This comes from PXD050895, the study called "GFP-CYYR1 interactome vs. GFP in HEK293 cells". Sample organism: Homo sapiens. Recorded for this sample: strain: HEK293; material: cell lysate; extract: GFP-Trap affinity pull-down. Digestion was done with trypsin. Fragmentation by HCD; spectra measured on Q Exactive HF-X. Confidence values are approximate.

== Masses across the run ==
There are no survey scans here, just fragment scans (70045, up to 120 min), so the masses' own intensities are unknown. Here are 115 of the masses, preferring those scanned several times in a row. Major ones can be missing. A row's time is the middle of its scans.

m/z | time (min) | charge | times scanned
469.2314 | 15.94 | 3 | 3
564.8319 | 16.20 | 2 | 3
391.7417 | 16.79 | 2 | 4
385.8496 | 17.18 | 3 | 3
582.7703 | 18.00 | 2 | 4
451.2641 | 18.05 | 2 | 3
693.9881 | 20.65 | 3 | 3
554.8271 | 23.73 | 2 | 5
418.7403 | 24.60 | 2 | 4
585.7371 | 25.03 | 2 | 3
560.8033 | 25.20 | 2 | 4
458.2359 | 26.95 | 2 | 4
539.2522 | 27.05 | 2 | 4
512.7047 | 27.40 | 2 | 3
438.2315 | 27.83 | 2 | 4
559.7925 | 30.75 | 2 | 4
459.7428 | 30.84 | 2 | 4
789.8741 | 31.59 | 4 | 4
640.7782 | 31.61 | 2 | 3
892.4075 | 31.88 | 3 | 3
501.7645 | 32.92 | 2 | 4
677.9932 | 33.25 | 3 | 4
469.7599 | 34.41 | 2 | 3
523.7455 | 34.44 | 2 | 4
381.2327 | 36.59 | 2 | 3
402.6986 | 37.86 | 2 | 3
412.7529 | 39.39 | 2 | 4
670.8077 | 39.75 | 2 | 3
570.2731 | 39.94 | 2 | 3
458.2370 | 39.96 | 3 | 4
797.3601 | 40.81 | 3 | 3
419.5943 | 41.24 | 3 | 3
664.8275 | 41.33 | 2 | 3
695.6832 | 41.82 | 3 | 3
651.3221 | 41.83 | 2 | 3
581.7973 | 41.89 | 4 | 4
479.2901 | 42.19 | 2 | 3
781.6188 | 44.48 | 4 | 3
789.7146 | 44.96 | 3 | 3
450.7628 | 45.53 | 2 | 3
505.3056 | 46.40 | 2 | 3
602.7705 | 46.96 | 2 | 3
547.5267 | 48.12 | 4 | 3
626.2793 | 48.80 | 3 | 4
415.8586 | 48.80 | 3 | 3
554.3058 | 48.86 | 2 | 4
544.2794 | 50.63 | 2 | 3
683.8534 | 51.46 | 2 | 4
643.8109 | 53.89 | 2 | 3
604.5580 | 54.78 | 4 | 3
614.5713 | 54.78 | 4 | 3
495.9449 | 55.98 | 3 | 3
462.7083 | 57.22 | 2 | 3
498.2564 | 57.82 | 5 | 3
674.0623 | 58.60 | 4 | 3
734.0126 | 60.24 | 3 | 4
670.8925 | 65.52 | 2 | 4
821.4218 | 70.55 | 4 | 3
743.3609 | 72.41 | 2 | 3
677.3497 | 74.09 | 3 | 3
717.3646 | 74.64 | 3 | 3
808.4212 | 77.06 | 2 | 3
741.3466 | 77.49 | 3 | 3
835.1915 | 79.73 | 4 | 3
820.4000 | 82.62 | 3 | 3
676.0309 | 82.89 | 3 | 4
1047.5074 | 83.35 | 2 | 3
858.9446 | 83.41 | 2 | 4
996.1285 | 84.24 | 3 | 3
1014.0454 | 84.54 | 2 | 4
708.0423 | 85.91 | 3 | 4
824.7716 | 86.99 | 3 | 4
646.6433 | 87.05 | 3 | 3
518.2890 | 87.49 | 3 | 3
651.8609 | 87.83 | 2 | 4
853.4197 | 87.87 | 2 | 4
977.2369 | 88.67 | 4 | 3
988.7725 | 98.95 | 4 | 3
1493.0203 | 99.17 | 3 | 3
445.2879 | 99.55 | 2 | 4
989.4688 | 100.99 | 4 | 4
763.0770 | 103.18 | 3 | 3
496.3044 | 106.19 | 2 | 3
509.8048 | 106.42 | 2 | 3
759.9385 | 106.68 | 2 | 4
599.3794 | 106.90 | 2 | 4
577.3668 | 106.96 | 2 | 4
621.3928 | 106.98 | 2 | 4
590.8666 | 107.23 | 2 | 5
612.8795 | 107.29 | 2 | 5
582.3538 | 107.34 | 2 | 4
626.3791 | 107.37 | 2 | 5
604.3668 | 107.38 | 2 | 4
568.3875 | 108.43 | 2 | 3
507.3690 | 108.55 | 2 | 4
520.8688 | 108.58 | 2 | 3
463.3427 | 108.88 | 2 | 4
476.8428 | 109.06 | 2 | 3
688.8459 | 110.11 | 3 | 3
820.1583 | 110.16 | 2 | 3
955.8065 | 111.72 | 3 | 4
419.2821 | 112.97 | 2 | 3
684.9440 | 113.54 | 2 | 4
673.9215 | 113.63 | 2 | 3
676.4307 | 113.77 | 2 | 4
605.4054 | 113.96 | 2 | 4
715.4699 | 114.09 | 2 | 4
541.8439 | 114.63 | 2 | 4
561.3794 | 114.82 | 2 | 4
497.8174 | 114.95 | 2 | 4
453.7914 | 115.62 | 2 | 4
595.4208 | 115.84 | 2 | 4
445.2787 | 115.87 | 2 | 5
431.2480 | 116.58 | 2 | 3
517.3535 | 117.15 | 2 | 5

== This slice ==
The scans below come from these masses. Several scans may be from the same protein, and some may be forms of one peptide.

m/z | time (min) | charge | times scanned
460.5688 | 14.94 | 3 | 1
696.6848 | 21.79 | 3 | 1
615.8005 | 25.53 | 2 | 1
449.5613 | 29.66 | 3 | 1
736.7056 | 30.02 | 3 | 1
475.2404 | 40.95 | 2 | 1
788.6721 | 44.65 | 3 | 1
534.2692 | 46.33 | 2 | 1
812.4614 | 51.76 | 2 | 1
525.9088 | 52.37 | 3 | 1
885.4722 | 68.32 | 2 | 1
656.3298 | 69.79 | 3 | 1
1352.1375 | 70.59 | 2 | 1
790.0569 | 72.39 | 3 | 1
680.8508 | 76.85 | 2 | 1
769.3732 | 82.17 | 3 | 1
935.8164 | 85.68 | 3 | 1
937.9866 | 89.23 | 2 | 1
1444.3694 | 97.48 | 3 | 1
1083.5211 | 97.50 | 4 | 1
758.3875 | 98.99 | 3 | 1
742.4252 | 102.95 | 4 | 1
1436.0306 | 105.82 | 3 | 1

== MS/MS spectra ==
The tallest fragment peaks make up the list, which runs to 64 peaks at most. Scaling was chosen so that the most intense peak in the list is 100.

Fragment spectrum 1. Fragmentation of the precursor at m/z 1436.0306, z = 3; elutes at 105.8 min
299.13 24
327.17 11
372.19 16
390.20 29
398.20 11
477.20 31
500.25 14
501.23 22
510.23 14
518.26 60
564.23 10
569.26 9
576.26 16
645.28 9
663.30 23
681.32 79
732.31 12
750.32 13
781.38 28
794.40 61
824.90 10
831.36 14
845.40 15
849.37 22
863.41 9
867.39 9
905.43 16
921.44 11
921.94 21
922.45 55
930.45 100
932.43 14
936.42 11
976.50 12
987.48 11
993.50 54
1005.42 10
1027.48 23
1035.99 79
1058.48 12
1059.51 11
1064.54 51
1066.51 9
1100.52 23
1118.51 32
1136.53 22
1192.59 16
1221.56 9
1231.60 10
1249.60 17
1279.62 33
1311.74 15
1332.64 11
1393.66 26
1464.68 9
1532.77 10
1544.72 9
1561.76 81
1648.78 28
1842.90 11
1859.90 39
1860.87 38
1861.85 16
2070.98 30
Peak annotations:
m/z 390.20: y3 +ENK
m/z 518.26: y4 +Q
m/z 681.32: y5 +Y
m/z 794.40: y6 +L
m/z 922.45: y7 +Q
m/z 993.50: y8 +A
m/z 1064.54: y9 +A
m/z 1192.59: y10 +Q
m/z 1279.62: y11 +S
m/z 1393.66: y12 +N
m/z 1561.76: y14 +PA
m/z 781.38: y14^2+
m/z 1648.78: y15 +S
m/z 824.90: y15^2+
m/z 1859.90: y17 +PN
m/z 930.45: y17^2+
m/z 2070.98: y19 +PN
m/z 1035.99: y19^2+
m/z 1100.52: y20^2+ +E
m/z 750.32: b6
m/z 849.37: b7 +V
m/z 936.42: b8 +S
m/z 1136.53: b10 +SI
m/z 1249.60: b11 +L
m/z 372.19: y3-18
m/z 500.25: y4-18
m/z 501.23: y4-17
m/z 905.43: y7-17
m/z 1544.72: y14-17
m/z 921.44: y17-18^2+
m/z 921.94: y17-17^2+
m/z 1027.48: y19-17^2+
m/z 831.36: b7-18
m/z 1005.42: b9-18
m/z 1118.51: b10-18
m/z 1231.60: b11-18
m/z 1332.64: b12-18
m/z 1532.77: b14-18
m/z 299.13: PNS internal
m/z 477.20: PTYD internal
m/z 510.23: PNPNS internal
m/z 576.26: PTYDV internal
m/z 663.30: PTYDVS internal
Peptide matches: {"WSPTYDVSSILTSIQSLLDEPNPNSPANSQAAQLYQENK": "99%"}

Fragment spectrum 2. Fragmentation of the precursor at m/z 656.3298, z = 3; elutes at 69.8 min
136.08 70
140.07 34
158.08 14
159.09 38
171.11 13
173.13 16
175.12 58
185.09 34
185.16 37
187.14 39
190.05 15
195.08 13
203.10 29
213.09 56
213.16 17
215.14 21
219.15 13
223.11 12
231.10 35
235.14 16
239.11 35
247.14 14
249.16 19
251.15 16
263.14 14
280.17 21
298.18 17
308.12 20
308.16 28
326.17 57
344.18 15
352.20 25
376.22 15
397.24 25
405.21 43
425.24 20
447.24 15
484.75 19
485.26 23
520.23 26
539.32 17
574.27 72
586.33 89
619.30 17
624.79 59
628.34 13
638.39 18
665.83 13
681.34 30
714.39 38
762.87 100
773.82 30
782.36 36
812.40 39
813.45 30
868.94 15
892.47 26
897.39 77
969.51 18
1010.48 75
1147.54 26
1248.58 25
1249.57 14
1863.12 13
Peak annotations:
m/z 175.12: y1 +R
m/z 405.21: y3 +TE
m/z 520.23: y4 +D
m/z 619.30: y5 +V
m/z 782.36: y6 +Y
m/z 897.39: y7 +D
m/z 1010.48: y8 +L
m/z 1147.54: y9 +H
m/z 574.27: y9^2+
m/z 1248.58: y10 +T
m/z 624.79: y10^2+
m/z 681.34: y11^2+ +L
m/z 762.87: y12^2+ +Y
m/z 812.40: y13^2+ +V
m/z 868.94: y14^2+ +L
m/z 231.10: b2 +ET
m/z 344.18: b3 +L
m/z 213.09: b2-18
m/z 326.17: b3-18
m/z 425.24: b4-18
m/z 665.83: b11-18^2+
m/z 203.10: a2
m/z 185.16: LV-28 internal
m/z 187.14: TL-28 internal
m/z 213.16: LV internal
m/z 215.14: TL internal
m/z 235.14: VY-28 internal
m/z 239.11: TH internal
m/z 251.15: HL internal
m/z 263.14: VY internal
m/z 352.20: LTH internal
m/z 376.22: LVY internal
m/z 136.08: immonium Y
Peptide matches: {"ETLVYLTHLDYVDTER": "99%"}

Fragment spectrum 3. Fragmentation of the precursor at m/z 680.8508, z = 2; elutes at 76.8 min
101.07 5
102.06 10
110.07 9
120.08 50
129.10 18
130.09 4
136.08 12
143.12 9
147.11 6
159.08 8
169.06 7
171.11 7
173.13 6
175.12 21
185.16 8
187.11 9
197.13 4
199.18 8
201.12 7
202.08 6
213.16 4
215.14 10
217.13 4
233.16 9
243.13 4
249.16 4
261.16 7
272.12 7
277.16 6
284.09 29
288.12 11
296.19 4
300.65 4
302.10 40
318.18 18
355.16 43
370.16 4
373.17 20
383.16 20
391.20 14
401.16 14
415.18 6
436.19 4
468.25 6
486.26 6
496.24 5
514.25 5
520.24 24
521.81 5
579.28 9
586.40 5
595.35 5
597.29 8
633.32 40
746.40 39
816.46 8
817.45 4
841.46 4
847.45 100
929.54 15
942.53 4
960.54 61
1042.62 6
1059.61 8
Peak annotations:
m/z 175.12: y1 +R
m/z 391.20: y3 +SE
m/z 520.24: y4 +E
m/z 633.32: y5 +L
m/z 746.40: y6 +L
m/z 847.45: y7 +T
m/z 960.54: y8 +L
m/z 1059.61: y9 +V
m/z 302.10: b3 +EGD
m/z 401.16: b4 +V
m/z 514.25: b5 +L
m/z 841.46: b8 +TLL
m/z 942.53: y8-18
m/z 169.06: b2-18
m/z 284.09: b3-18
m/z 383.16: b4-18
m/z 496.24: b5-18
m/z 597.29: b6-18
m/z 102.06: a1
m/z 159.08: a2
m/z 373.17: a4
m/z 486.26: a5
m/z 185.16: VL-28 internal
m/z 197.13: LT-18 internal
m/z 213.16: VL internal
m/z 215.14: LT internal
m/z 243.13: LE internal
m/z 272.12: GDV internal
Peptide matches: {"EGDVLTLLESER": "99%"}

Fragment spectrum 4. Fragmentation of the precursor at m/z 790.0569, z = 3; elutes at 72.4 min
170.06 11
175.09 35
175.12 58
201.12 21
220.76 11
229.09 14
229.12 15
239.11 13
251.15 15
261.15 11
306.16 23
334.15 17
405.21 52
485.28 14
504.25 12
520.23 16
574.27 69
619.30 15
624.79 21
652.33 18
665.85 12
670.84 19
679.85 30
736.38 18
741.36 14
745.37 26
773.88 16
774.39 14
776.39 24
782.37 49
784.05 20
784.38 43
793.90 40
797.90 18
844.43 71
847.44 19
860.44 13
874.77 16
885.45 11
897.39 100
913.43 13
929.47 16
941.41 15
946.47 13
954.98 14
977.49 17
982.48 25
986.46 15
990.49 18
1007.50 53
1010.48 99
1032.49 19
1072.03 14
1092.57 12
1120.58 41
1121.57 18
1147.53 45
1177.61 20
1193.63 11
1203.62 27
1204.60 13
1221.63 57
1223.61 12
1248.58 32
Relative to scan 2, this peptide measures about 401.18 Da heavier. Recurring here: scan 2's y5, y6, y7, y8, y9, y9^2+, y10 and y10^2+. Shifted by that mass: scan 2's b3 to 745.37 (b6 here).
Peak annotations:
m/z 175.12: y1 +R
m/z 405.21: y3 +TE
m/z 520.23: y4 +D
m/z 619.30: y5 +V
m/z 782.37: y6 +Y
m/z 897.39: y7 +D
m/z 1010.48: y8 +L
m/z 1147.53: y9 +H
m/z 574.27: y9^2+
m/z 1248.58: y10 +T
m/z 624.79: y10^2+
m/z 745.37: b6
m/z 844.43: b7 +V
m/z 1007.50: b8 +Y
m/z 504.25: b8^2+
m/z 1120.58: b9 +L
m/z 1221.63: b10 +T
m/z 679.85: b11^2+ +H
m/z 736.38: b12^2+ +L
m/z 793.90: b13^2+ +D
m/z 982.48: b16^2+ +YVD
m/z 860.44: y14-17^2+
m/z 1203.62: b10-18
m/z 1204.60: b10-17
m/z 670.84: b11-18^2+
m/z 1193.63: a10
m/z 784.05: parent-18^3+
m/z 784.38: parent-17^3+
m/z 201.12: LD-28 internal
m/z 229.12: LD internal
m/z 239.11: TH internal
m/z 251.15: HL internal
Peptide matches: {"NMRETLVYLTHLDYVDTER": "99%"}

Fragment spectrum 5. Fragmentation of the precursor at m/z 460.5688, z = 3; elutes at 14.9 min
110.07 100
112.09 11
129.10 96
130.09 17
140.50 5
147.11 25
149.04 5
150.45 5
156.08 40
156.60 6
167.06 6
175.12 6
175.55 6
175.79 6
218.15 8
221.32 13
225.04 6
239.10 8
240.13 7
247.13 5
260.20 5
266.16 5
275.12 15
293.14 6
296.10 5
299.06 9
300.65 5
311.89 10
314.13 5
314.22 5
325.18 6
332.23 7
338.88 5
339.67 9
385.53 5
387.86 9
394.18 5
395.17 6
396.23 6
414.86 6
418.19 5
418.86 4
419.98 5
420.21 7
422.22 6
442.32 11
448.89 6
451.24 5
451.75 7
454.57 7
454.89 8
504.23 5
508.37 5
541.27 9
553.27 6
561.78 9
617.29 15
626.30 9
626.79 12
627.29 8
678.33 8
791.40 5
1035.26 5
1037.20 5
Peak annotations:
m/z 147.11: y1 +K
m/z 541.27: y5
m/z 678.33: y6 +H
m/z 339.67: y6^2+
m/z 561.78: y10^2+
m/z 626.30: y11^2+ +E
m/z 420.21: b7^2+
m/z 617.29: b11^2+
m/z 129.10: y1-18
m/z 130.09: y1-17
m/z 266.16: y2-18
m/z 553.27: y10-17^2+
m/z 240.13: b2-18
m/z 454.57: parent-18^3+
m/z 454.89: parent-17^3+
m/z 395.17: HGEA internal
m/z 110.07: immonium H
m/z 626.79: y11^2+ 13C
Peptide matches: {"KELGHHHGEAHK": "90%"}

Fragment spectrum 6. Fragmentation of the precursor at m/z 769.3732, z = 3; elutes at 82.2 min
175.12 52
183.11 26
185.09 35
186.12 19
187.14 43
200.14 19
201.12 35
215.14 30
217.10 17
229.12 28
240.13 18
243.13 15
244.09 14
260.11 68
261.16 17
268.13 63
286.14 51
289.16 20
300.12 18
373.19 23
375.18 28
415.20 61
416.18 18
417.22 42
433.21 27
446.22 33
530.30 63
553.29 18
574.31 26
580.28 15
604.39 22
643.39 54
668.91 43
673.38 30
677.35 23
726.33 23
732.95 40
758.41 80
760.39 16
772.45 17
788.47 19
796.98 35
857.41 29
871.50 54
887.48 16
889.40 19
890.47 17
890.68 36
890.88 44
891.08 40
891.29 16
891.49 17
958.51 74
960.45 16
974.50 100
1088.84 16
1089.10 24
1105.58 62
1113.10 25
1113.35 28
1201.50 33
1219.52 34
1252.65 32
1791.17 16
Peak annotations:
m/z 175.12: y1 +R
m/z 289.16: y2 +N
m/z 417.22: y3 +Q
m/z 530.30: y4 +L
m/z 643.39: y5 +I
m/z 758.41: y6 +D
m/z 871.50: y7 +L
m/z 974.50: y8 +C
m/z 416.18: b3 +MFH
m/z 726.33: b6 +PNV
m/z 889.40: b7 +Y
m/z 1219.52: b11
m/z 1201.50: b11-18
m/z 244.09: ADG internal
Peptide matches: {"MFHPNVYADGSICLDILQNR": "99%"}

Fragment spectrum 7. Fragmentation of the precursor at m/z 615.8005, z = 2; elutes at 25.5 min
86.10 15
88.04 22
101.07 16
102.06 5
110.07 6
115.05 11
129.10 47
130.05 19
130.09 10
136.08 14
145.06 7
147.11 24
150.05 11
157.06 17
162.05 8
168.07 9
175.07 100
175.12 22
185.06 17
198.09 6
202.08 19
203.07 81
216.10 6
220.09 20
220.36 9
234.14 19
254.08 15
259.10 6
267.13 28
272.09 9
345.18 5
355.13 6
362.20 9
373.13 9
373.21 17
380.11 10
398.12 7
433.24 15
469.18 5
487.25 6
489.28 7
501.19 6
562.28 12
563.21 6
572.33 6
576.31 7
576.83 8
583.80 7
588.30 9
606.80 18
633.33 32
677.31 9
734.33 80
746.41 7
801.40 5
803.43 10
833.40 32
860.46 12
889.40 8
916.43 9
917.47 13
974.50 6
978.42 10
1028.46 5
Peak annotations:
m/z 147.11: y1 +K
m/z 373.21: y3 +PE
m/z 487.25: y4 +N
m/z 588.30: y5 +T
m/z 916.43: y8 +DNV
m/z 216.10: b2 +QS
m/z 129.10: y1-18
m/z 130.09: y1-17
m/z 198.09: b2-18
m/z 101.07: a1
m/z 606.80: parent-18^2+
m/z 88.04: immonium D
m/z 102.06: immonium E
Peptide matches: {"QSVDNVTNPEK": "90%"}

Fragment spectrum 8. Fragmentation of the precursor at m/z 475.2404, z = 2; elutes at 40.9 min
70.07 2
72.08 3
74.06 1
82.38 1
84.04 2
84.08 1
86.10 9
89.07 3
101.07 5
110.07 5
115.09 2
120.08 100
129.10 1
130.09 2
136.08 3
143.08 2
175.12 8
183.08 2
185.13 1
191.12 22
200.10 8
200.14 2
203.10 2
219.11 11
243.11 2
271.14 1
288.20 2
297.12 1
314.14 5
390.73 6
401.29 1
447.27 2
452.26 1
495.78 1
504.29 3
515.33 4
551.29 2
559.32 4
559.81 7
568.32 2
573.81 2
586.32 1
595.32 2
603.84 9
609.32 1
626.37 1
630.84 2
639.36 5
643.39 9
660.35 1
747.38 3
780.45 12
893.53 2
Peak annotations:
m/z 175.12: y1 +R
m/z 660.35: y5
m/z 747.38: y6 +S
m/z 203.10: b2 +TT
m/z 74.06: a1
m/z 84.04: immonium E-18
m/z 86.10: immonium L/I
Peptide matches: {"TTSWELGR": "90%"}
Apparently also in the isolation window: FAAQNLHQNLIR, 3+, precursor 475.60. Ions: b2 219.11, y2 288.20, y3 401.29, y4 515.33, y5 643.39, y6 780.45, y7 893.53

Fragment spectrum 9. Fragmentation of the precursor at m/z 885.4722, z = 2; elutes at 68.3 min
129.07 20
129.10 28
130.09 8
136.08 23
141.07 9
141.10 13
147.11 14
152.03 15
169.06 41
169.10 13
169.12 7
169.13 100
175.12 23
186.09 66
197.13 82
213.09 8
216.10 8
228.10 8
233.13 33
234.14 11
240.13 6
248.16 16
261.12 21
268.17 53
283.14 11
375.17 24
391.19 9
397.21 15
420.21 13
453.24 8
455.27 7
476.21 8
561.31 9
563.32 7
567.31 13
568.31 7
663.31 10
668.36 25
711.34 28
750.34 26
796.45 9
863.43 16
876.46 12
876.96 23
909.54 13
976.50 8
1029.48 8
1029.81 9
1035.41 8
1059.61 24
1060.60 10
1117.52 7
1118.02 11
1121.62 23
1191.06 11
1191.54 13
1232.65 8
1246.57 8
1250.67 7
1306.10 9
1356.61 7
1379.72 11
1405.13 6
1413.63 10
Relative to scan 3, the neutral mass is about 409.24 Da heavier. Shared peaks include that scan's y1, y3 and y9. Shifted by that mass: scan 3's b3 to 711.34 (b7 here).
Peak annotations:
m/z 175.12: y1 +R
m/z 391.19: y3 +SE
m/z 1059.61: y9
m/z 711.34: b7
m/z 453.24: b9-18^2+
m/z 876.46: parent-18^2+
m/z 876.96: parent-17^2+
Peptide matches: {"GPVREGDVLTLLESER": "60%"}
Apparently also in the isolation window: GQPVAPYNTTQFLMDDHDQEEPDLKTGLYSK, 4+, precursor 885.17. Ions: y1 147.11, b2 186.09, y2 234.14, b3 283.14, y3 397.21, y5 567.31, y6 668.36, y8 909.54, y10 1121.62, y11 1250.67

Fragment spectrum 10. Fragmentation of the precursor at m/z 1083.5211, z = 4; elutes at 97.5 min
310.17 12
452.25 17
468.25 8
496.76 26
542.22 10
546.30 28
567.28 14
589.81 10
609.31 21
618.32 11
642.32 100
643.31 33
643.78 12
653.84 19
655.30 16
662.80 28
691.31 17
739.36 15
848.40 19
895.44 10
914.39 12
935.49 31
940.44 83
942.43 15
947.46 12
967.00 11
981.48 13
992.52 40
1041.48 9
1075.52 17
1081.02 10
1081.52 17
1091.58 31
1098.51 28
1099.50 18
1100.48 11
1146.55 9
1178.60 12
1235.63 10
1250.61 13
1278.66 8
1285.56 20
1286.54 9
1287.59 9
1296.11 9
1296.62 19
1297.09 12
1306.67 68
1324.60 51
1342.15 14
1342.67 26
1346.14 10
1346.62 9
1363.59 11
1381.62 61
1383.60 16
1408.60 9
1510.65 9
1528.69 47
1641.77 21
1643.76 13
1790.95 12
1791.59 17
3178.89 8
Peak annotations:
m/z 452.25: y4
m/z 567.28: y5 +D
m/z 940.44: y8 +PFE
m/z 1041.48: y9 +T
m/z 1098.51: y10 +G
m/z 1324.60: y12 +PE
m/z 662.80: y12^2+
m/z 1381.62: y13 +G
m/z 691.31: y13^2+
m/z 1528.69: y14 +F
m/z 1641.77: y15 +I
m/z 642.32: b5
m/z 739.36: b6 +P
m/z 935.49: b8 +PV
m/z 468.25: b8^2+
m/z 992.52: b9 +G
m/z 496.76: b9^2+
m/z 1091.58: b10 +V
m/z 546.30: b10^2+
m/z 1178.60: b11 +S
m/z 589.81: b11^2+
m/z 1235.63: b12 +G
m/z 618.32: b12^2+
m/z 1306.67: b13 +A
m/z 653.84: b13^2+
m/z 1296.11: b24^2+
m/z 1363.59: y13-18
m/z 609.31: b12-18^2+
m/z 1287.59: b24-17^2+
m/z 542.22: PSENN internal
m/z 655.30: PSENNI internal
m/z 1296.62: b24^2+ 13C
Peptide matches: {"RLQEDPPVGVSGAPSENNIMQWNAVIFGPEGTPFEDGTFK": "90%"}

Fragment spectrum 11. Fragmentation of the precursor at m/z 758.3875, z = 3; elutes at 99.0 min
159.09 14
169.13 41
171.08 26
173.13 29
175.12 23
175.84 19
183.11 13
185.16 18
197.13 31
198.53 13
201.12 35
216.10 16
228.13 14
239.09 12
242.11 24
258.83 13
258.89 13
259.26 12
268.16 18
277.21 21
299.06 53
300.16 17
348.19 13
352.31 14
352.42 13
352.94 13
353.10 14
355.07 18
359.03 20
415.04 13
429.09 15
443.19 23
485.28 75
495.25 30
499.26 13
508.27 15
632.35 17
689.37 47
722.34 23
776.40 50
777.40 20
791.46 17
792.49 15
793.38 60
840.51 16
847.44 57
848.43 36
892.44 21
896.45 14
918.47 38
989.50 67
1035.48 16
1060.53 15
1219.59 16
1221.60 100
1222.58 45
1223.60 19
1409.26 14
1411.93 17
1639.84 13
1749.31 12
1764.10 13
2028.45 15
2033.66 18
Peak annotations:
m/z 348.19: y3 +NSK
m/z 722.34: y7
m/z 793.38: y8 +A
m/z 892.44: y9 +V
m/z 989.50: y10 +P
m/z 495.25: y10^2+
m/z 1060.53: y11 +A
m/z 171.08: b2-18
m/z 242.11: b3-18
Peptide matches: {"STAPVMDLLGLDAPVACSIANSK": "90%"}

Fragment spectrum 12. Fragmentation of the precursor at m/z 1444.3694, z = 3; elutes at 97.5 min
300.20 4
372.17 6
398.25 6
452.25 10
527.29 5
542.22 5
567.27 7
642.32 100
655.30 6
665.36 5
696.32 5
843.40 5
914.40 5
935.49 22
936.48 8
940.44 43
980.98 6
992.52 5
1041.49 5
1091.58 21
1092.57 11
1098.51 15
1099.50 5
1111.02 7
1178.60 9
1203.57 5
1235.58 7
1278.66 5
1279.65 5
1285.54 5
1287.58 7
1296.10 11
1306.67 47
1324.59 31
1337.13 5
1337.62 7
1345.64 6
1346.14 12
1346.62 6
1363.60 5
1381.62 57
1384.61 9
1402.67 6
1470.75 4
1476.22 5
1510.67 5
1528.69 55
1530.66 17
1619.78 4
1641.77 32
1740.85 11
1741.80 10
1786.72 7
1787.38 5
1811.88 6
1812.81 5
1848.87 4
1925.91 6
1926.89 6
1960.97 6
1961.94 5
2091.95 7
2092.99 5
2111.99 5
Same neutral mass as scan 10, in a different charge state and at about the same time. Shared peaks include that scan's y5, y8, y9, y10, y12, y13, y14 and y15.
Peak annotations:
m/z 452.25: y4
m/z 567.27: y5 +D
m/z 696.32: y6 +E
m/z 843.40: y7 +F
m/z 940.44: y8 +P
m/z 1041.49: y9 +T
m/z 1098.51: y10 +G
m/z 1324.59: y12 +PE
m/z 1381.62: y13 +G
m/z 1528.69: y14 +F
m/z 1641.77: y15 +I
m/z 1740.85: y16 +V
m/z 1811.88: y17 +A
m/z 1925.91: y18 +N
m/z 2111.99: y19 +W
m/z 398.25: b3 +RLQ
m/z 527.29: b4 +E
m/z 642.32: b5 +D
m/z 935.49: b8 +PPV
m/z 992.52: b9 +G
m/z 1091.58: b10 +V
m/z 1178.60: b11 +S
m/z 1306.67: b13 +GA
m/z 1619.78: b16 +PSE
m/z 1960.97: b19 +NNI
m/z 980.98: b19^2+
m/z 1203.57: b22^2+ +MQW
m/z 1296.10: b24^2+ +NA
m/z 1345.64: b25^2+ +V
m/z 2092.99: b39^2+
m/z 1363.60: y13-18
m/z 1510.67: y14-18
m/z 1337.13: b25-17^2+
m/z 372.17: WNA internal
m/z 542.22: PSENN internal
m/z 655.30: PSENNI internal
m/z 1346.14: b25^2+ 13C
Peptide matches: {"RLQEDPPVGVSGAPSENNIMQWNAVIFGPEGTPFEDGTFK": "90%"}

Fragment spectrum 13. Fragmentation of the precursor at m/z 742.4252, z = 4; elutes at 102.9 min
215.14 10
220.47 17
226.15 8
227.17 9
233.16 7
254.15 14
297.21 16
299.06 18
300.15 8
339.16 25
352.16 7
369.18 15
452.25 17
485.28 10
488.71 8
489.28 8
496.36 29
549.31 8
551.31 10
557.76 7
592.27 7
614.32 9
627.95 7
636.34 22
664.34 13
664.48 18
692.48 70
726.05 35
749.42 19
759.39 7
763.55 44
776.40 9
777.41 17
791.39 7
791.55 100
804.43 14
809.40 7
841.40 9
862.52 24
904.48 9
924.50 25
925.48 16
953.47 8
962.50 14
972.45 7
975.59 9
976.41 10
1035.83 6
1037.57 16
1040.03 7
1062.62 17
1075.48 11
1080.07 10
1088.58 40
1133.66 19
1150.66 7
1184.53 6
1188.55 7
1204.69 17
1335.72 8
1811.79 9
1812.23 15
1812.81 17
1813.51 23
Peak annotations:
m/z 489.28: y4
m/z 636.34: y5 +F
m/z 749.42: y6 +L
m/z 862.52: y7 +L
m/z 975.59: y8 +I
m/z 1062.62: y9 +S
m/z 1133.66: y10 +A
m/z 1204.69: y11 +A
m/z 1335.72: y12 +M
m/z 804.43: y15^2+ +NSA
m/z 904.48: y17^2+ +SL
m/z 1040.03: y20^2+ +GVD
m/z 1088.58: y21^2+ +P
m/z 726.05: y21^3+
m/z 496.36: b4
m/z 297.21: b5^2+ +P
m/z 692.48: b6 +V
m/z 791.55: b7 +V
m/z 1080.07: y21-17^2+
m/z 664.48: a6
m/z 763.55: a7
m/z 227.17: LL internal
m/z 254.15: VPG internal
m/z 369.18: PGVD internal
Peptide matches: {"RLLIPVVPGVDSLNSAMAASILLFEGKR": "99%"}

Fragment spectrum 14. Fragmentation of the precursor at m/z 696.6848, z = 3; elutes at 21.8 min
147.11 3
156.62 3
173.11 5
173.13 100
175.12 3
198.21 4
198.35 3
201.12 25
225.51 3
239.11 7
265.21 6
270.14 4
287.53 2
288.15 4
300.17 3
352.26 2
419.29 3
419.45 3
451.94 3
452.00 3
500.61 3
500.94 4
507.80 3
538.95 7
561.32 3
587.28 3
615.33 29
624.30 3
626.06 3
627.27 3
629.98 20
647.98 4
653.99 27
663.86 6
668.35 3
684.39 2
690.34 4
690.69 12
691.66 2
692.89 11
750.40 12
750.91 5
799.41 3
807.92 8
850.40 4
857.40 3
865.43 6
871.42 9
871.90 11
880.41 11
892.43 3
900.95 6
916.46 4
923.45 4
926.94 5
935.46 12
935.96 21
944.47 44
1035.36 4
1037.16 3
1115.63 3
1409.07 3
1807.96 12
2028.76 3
Peak annotations:
m/z 147.11: y1 +K
m/z 507.80: y8^2+
m/z 692.89: y11^2+ +LQE
m/z 750.40: y12^2+ +D
m/z 807.92: y13^2+ +D
m/z 865.43: y14^2+ +D
m/z 900.95: y15^2+ +A
m/z 944.47: y16^2+ +S
m/z 629.98: y16^3+
m/z 201.12: b2 +SI
m/z 288.15: b3 +S
m/z 799.41: y13-17^2+
m/z 892.43: y15-17^2+
m/z 935.46: y16-18^2+
m/z 935.96: y16-17^2+
m/z 270.14: b3-18
m/z 173.13: a2
m/z 690.69: parent-18^3+
Peptide matches: {"SISADDDLQESSRRPQRK": "90%"}

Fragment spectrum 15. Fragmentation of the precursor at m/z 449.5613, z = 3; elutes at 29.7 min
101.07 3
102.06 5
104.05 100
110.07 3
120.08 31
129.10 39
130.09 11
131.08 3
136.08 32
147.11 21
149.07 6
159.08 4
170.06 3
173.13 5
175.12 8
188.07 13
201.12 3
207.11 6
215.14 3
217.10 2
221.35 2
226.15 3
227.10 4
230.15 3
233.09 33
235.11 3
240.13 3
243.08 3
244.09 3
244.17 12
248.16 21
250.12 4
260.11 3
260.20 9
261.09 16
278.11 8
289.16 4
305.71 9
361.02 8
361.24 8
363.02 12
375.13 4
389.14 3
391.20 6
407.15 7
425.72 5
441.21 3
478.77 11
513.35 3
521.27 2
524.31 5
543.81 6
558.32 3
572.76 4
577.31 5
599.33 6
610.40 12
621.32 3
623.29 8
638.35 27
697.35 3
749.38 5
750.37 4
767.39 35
Peak annotations:
m/z 175.12: y1 +R
m/z 513.35: y4 +PLK
m/z 610.40: y5 +P
m/z 305.71: y5^2+
m/z 521.27: y10^2+
m/z 235.11: b2 +FS
m/z 217.10: b2-18
m/z 207.11: a2
m/z 120.08: immonium F
Peptide matches: {"FSAGGDSDPPLKR": "90%"}

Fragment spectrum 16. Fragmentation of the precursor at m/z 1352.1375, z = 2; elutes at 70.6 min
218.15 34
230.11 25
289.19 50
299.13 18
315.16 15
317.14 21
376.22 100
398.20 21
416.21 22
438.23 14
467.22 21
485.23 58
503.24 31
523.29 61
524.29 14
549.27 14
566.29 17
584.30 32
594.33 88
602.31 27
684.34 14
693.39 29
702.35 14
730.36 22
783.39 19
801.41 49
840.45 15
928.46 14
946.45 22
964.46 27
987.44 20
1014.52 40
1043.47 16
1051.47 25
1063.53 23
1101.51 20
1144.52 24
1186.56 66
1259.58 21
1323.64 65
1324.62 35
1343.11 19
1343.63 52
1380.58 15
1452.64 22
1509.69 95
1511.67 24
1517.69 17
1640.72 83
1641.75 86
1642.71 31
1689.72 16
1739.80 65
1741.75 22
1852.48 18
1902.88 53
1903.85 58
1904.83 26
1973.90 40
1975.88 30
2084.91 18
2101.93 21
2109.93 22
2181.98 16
Peak annotations: no assignments
Peptide matches: unknown

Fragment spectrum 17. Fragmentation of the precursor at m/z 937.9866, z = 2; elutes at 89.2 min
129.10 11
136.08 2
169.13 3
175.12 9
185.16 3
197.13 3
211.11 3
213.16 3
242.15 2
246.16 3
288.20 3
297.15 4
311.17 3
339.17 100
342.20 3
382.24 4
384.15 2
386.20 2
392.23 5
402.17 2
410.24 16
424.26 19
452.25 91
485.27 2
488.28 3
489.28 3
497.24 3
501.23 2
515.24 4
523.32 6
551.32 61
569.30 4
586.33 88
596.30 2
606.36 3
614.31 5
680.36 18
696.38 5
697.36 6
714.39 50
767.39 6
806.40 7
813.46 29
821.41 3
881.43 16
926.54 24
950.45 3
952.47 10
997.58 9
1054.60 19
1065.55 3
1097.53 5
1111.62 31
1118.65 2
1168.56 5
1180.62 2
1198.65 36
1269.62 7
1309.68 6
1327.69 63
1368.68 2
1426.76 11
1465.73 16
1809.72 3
Peak annotations:
m/z 175.12: y1 +R
m/z 246.16: y2 +A
m/z 488.28: y4 +LE
m/z 821.41: y7 +AFD
m/z 950.45: y8 +E
m/z 1097.53: y9 +F
m/z 1168.56: y10 +A
m/z 1269.62: y11 +T
m/z 1368.68: y12 +V
m/z 1465.73: y13 +P
m/z 297.15: b3 +[-17.0265]-QGK
m/z 410.24: b4 +L
m/z 606.36: b6 +PV
m/z 392.23: b4-18
m/z 489.28: b5-18
m/z 806.40: b15-18^2+
m/z 382.24: a4
Peptide matches: {"[-17.0265]-QGKLPVTAFEAFDLEAR": "90%"}

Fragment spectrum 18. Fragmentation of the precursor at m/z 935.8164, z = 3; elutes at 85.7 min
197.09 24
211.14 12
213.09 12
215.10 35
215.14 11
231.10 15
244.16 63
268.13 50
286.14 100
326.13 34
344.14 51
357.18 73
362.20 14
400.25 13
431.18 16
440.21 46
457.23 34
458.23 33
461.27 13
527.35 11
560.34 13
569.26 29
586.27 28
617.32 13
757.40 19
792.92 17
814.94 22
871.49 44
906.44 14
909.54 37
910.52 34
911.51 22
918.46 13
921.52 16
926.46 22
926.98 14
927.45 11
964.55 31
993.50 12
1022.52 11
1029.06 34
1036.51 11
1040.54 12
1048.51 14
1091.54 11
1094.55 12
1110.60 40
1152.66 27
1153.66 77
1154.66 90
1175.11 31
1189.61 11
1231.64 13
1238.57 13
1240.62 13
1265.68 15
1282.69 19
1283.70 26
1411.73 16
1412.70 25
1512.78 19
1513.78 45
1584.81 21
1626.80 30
Peak annotations:
m/z 814.94: y14^2+
m/z 871.49: y15^2+ +L
m/z 964.55: y17^2+ +SV
m/z 1029.06: y18^2+ +E
m/z 1110.60: y19^2+ +Y
m/z 1175.11: y20^2+ +E
m/z 1231.64: y21^2+ +L
m/z 215.10: b2 +[+42.0106]-AT
m/z 344.14: b3 +E
m/z 457.23: b4 +L
m/z 586.27: b5 +E
m/z 197.09: b2-18
m/z 326.13: b3-18
Peptide matches: {"[+42.0106]-ATELEYESVLCVKPDVSVYRIPPR": "90%"}

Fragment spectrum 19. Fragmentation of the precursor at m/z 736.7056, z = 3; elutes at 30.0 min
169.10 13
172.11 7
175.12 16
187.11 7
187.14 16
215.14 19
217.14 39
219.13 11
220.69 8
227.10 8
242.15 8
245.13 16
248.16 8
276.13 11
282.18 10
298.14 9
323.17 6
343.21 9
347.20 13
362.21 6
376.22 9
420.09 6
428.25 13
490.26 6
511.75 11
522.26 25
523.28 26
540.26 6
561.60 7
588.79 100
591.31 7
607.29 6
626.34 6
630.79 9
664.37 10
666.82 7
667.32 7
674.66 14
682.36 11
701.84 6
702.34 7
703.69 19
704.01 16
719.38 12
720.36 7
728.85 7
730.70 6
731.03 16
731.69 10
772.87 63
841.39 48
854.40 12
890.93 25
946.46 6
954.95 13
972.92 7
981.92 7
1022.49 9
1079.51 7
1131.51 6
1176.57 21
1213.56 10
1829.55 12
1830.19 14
Peak annotations:
m/z 175.12: y1 +R
m/z 347.20: y3 +AT
m/z 666.82: y12^2+
m/z 772.87: y14^2+ +PD
m/z 841.39: y15^2+ +H
m/z 890.93: y16^2+ +V
m/z 954.95: y17^2+ +Q
m/z 674.66: y18^3+ +L
m/z 187.11: b2 +VS
m/z 428.25: b4 +LQ
m/z 664.37: b6 +VH
m/z 702.34: y6-17
m/z 169.10: b2-18
m/z 282.18: b3-18
m/z 730.70: parent-18^3+
m/z 731.03: parent-17^3+
m/z 667.32: y12^2+ 13C
Peptide matches: {"VSLQVHPDRVGEGDKEDATR": "99%"}

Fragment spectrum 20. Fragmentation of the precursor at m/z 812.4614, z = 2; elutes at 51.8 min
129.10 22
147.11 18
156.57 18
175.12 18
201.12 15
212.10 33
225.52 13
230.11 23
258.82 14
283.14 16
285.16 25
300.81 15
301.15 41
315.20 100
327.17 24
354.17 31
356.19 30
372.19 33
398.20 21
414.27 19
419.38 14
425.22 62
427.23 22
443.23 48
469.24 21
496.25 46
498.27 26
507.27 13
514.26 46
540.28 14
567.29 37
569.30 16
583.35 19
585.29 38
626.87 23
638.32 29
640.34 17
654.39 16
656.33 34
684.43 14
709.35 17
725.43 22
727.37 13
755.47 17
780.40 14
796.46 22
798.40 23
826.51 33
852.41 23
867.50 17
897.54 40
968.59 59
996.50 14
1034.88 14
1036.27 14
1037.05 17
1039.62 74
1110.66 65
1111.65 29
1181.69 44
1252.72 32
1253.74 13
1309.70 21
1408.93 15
Peak annotations: no assignments
Peptide matches: no reliable match

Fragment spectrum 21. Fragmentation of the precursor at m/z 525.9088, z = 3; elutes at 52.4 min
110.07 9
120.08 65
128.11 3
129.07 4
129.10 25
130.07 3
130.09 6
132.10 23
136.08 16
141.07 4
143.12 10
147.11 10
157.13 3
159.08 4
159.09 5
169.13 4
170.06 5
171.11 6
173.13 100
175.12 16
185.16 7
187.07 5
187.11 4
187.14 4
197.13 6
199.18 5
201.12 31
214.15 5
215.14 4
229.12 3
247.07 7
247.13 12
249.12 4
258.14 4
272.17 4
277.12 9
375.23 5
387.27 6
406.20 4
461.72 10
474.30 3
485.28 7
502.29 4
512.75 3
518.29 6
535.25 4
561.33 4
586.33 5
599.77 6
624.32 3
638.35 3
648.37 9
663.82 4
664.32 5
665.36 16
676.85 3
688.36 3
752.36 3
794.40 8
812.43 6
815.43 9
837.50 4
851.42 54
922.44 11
Peak annotations:
m/z 132.10: y1 +I
m/z 247.13: y2 +D
m/z 922.44: b9
m/z 461.72: b9^2+
m/z 535.25: b10^2+ +F
m/z 599.77: b11^2+ +E
m/z 229.12: y2-18
m/z 110.07: immonium H
m/z 120.08: immonium F
Peptide matches: {"KHAVGDDAQFEMDI": "90%"}

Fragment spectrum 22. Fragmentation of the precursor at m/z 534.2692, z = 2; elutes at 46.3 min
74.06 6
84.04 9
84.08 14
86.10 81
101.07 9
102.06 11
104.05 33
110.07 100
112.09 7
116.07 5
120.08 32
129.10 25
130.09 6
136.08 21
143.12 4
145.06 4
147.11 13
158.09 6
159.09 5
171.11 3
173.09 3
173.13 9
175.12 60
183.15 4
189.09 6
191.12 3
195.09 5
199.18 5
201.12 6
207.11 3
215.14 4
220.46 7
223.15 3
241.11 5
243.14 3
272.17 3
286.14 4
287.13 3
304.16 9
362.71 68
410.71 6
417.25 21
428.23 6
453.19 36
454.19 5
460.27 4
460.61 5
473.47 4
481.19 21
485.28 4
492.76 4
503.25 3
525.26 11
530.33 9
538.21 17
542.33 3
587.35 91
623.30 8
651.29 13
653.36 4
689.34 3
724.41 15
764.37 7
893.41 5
Peak annotations:
m/z 175.12: y1 +R
m/z 304.16: y2 +E
m/z 417.25: y3 +L
m/z 530.33: y4 +I
m/z 587.35: y5 +G
m/z 724.41: y6 +H
m/z 362.71: y6^2+
m/z 428.23: y7^2+ +M
m/z 481.19: b4
m/z 538.21: b5 +G
m/z 651.29: b6 +I
m/z 764.37: b7 +L
m/z 893.41: b8 +E
m/z 158.09: y1-17
m/z 287.13: y2-17
m/z 84.04: a1
m/z 453.19: a4
m/z 623.30: a6
m/z 525.26: parent-18^2+
m/z 143.12: GI-28 internal
m/z 171.11: GI internal
m/z 195.09: HG internal
m/z 215.14: LE-28 internal
m/z 243.14: LE internal
m/z 74.06: immonium T
m/z 86.10: immonium L/I
m/z 101.07: immonium Q
m/z 102.06: immonium E
m/z 104.05: immonium M
m/z 110.07: immonium H
m/z 112.09: immonium R-17
Peptide matches: {"[-17.0265]-QTMHGILER": "99%"}

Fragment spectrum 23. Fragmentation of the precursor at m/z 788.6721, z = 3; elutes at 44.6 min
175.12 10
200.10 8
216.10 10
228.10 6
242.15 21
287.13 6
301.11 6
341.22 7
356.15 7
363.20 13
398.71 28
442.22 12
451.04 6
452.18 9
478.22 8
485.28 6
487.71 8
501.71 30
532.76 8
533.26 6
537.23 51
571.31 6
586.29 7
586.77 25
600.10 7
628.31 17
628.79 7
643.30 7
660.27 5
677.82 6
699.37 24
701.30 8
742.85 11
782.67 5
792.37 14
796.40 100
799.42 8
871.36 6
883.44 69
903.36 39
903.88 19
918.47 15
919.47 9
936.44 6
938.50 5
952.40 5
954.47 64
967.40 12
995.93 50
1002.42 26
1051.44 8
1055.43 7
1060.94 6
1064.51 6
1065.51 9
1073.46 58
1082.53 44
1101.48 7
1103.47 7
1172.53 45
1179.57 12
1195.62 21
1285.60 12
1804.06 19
Peak annotations:
m/z 175.12: y1 +R
m/z 363.20: y3 +TS
m/z 478.22: y4 +D
m/z 871.36: y7 +FMD
m/z 677.82: y11^2+
m/z 792.37: y13^2+ +TQ
m/z 967.40: y15^2+ +QC[+119.0041]
m/z 995.93: y16^2+ +G
m/z 1103.47: y18^2+ +SQ
m/z 1051.44: y17-17^2+
m/z 228.10: b3-18
m/z 356.15: b4-18
m/z 782.67: parent-18^3+
Peptide matches: {"TGSQGQC[+119.0041]TQVRVEFMDDTSR": "40%"}

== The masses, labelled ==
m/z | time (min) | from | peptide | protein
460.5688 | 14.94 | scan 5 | KELGHHHGEAHK | RAVER2
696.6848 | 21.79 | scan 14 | SISADDDLQESSRRPQRK | NELFE
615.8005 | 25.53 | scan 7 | QSVDNVTNPEK | SCAF8
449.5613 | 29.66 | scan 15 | FSAGGDSDPPLKR | ZC3H11A
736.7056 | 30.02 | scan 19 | VSLQVHPDRVGEGDKEDATR | DNAJC9
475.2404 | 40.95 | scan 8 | TTSWELGR | AARSD1
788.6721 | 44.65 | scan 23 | TGSQGQC[+119.0041]TQVRVEFMDDTSR (only a guess) | RPS28, if the peptide is right
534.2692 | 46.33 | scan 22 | [-17.0265]-QTMHGILER | TIGAR
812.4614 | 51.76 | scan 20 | no label | -
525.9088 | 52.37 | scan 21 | KHAVGDDAQFEMDI | EIF4EBP2
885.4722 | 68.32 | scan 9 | GPVREGDVLTLLESER (uncertain) | RPS28, if the peptide is right
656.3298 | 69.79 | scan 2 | ETLVYLTHLDYVDTER | XPO1
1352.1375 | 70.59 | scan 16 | no label | -
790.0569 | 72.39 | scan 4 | NMRETLVYLTHLDYVDTER | XPO1
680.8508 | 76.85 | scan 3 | EGDVLTLLESER | RPS28
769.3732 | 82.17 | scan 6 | MFHPNVYADGSICLDILQNR | UBE2B (or a close relative)
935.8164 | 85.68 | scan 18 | [+42.0106]-ATELEYESVLCVKPDVSVYRIPPR | NECAP1
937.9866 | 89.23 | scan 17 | [-17.0265]-QGKLPVTAFEAFDLEAR | KLHDC8B
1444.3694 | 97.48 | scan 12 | RLQEDPPVGVSGAPSENNIMQWNAVIFGPEGTPFEDGTFK | UBE2B
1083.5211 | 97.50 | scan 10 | RLQEDPPVGVSGAPSENNIMQWNAVIFGPEGTPFEDGTFK | UBE2B
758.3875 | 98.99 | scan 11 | STAPVMDLLGLDAPVACSIANSK | SMAP2
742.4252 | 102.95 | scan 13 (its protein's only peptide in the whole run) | RLLIPVVPGVDSLNSAMAASILLFEGKR | MRM3 (rests on one peptide)
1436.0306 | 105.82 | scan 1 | WSPTYDVSSILTSIQSLLDEPNPNSPANSQAAQLYQENK | UBE2B (or a close relative)

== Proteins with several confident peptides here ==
- Scans 1, 6, 10 and 12: 3 peptides of Ubiquitin-conjugating enzyme E2 B (UBE2B, P63146). These scans cover residues 15-54 and 76-134 of its 152 residues. 2 of the peptides could also come from a close relative.
- Scans 2 and 4: 2 peptides of Exportin-1 (XPO1, O14980). These scans cover residues 456-474 of its 1071 residues.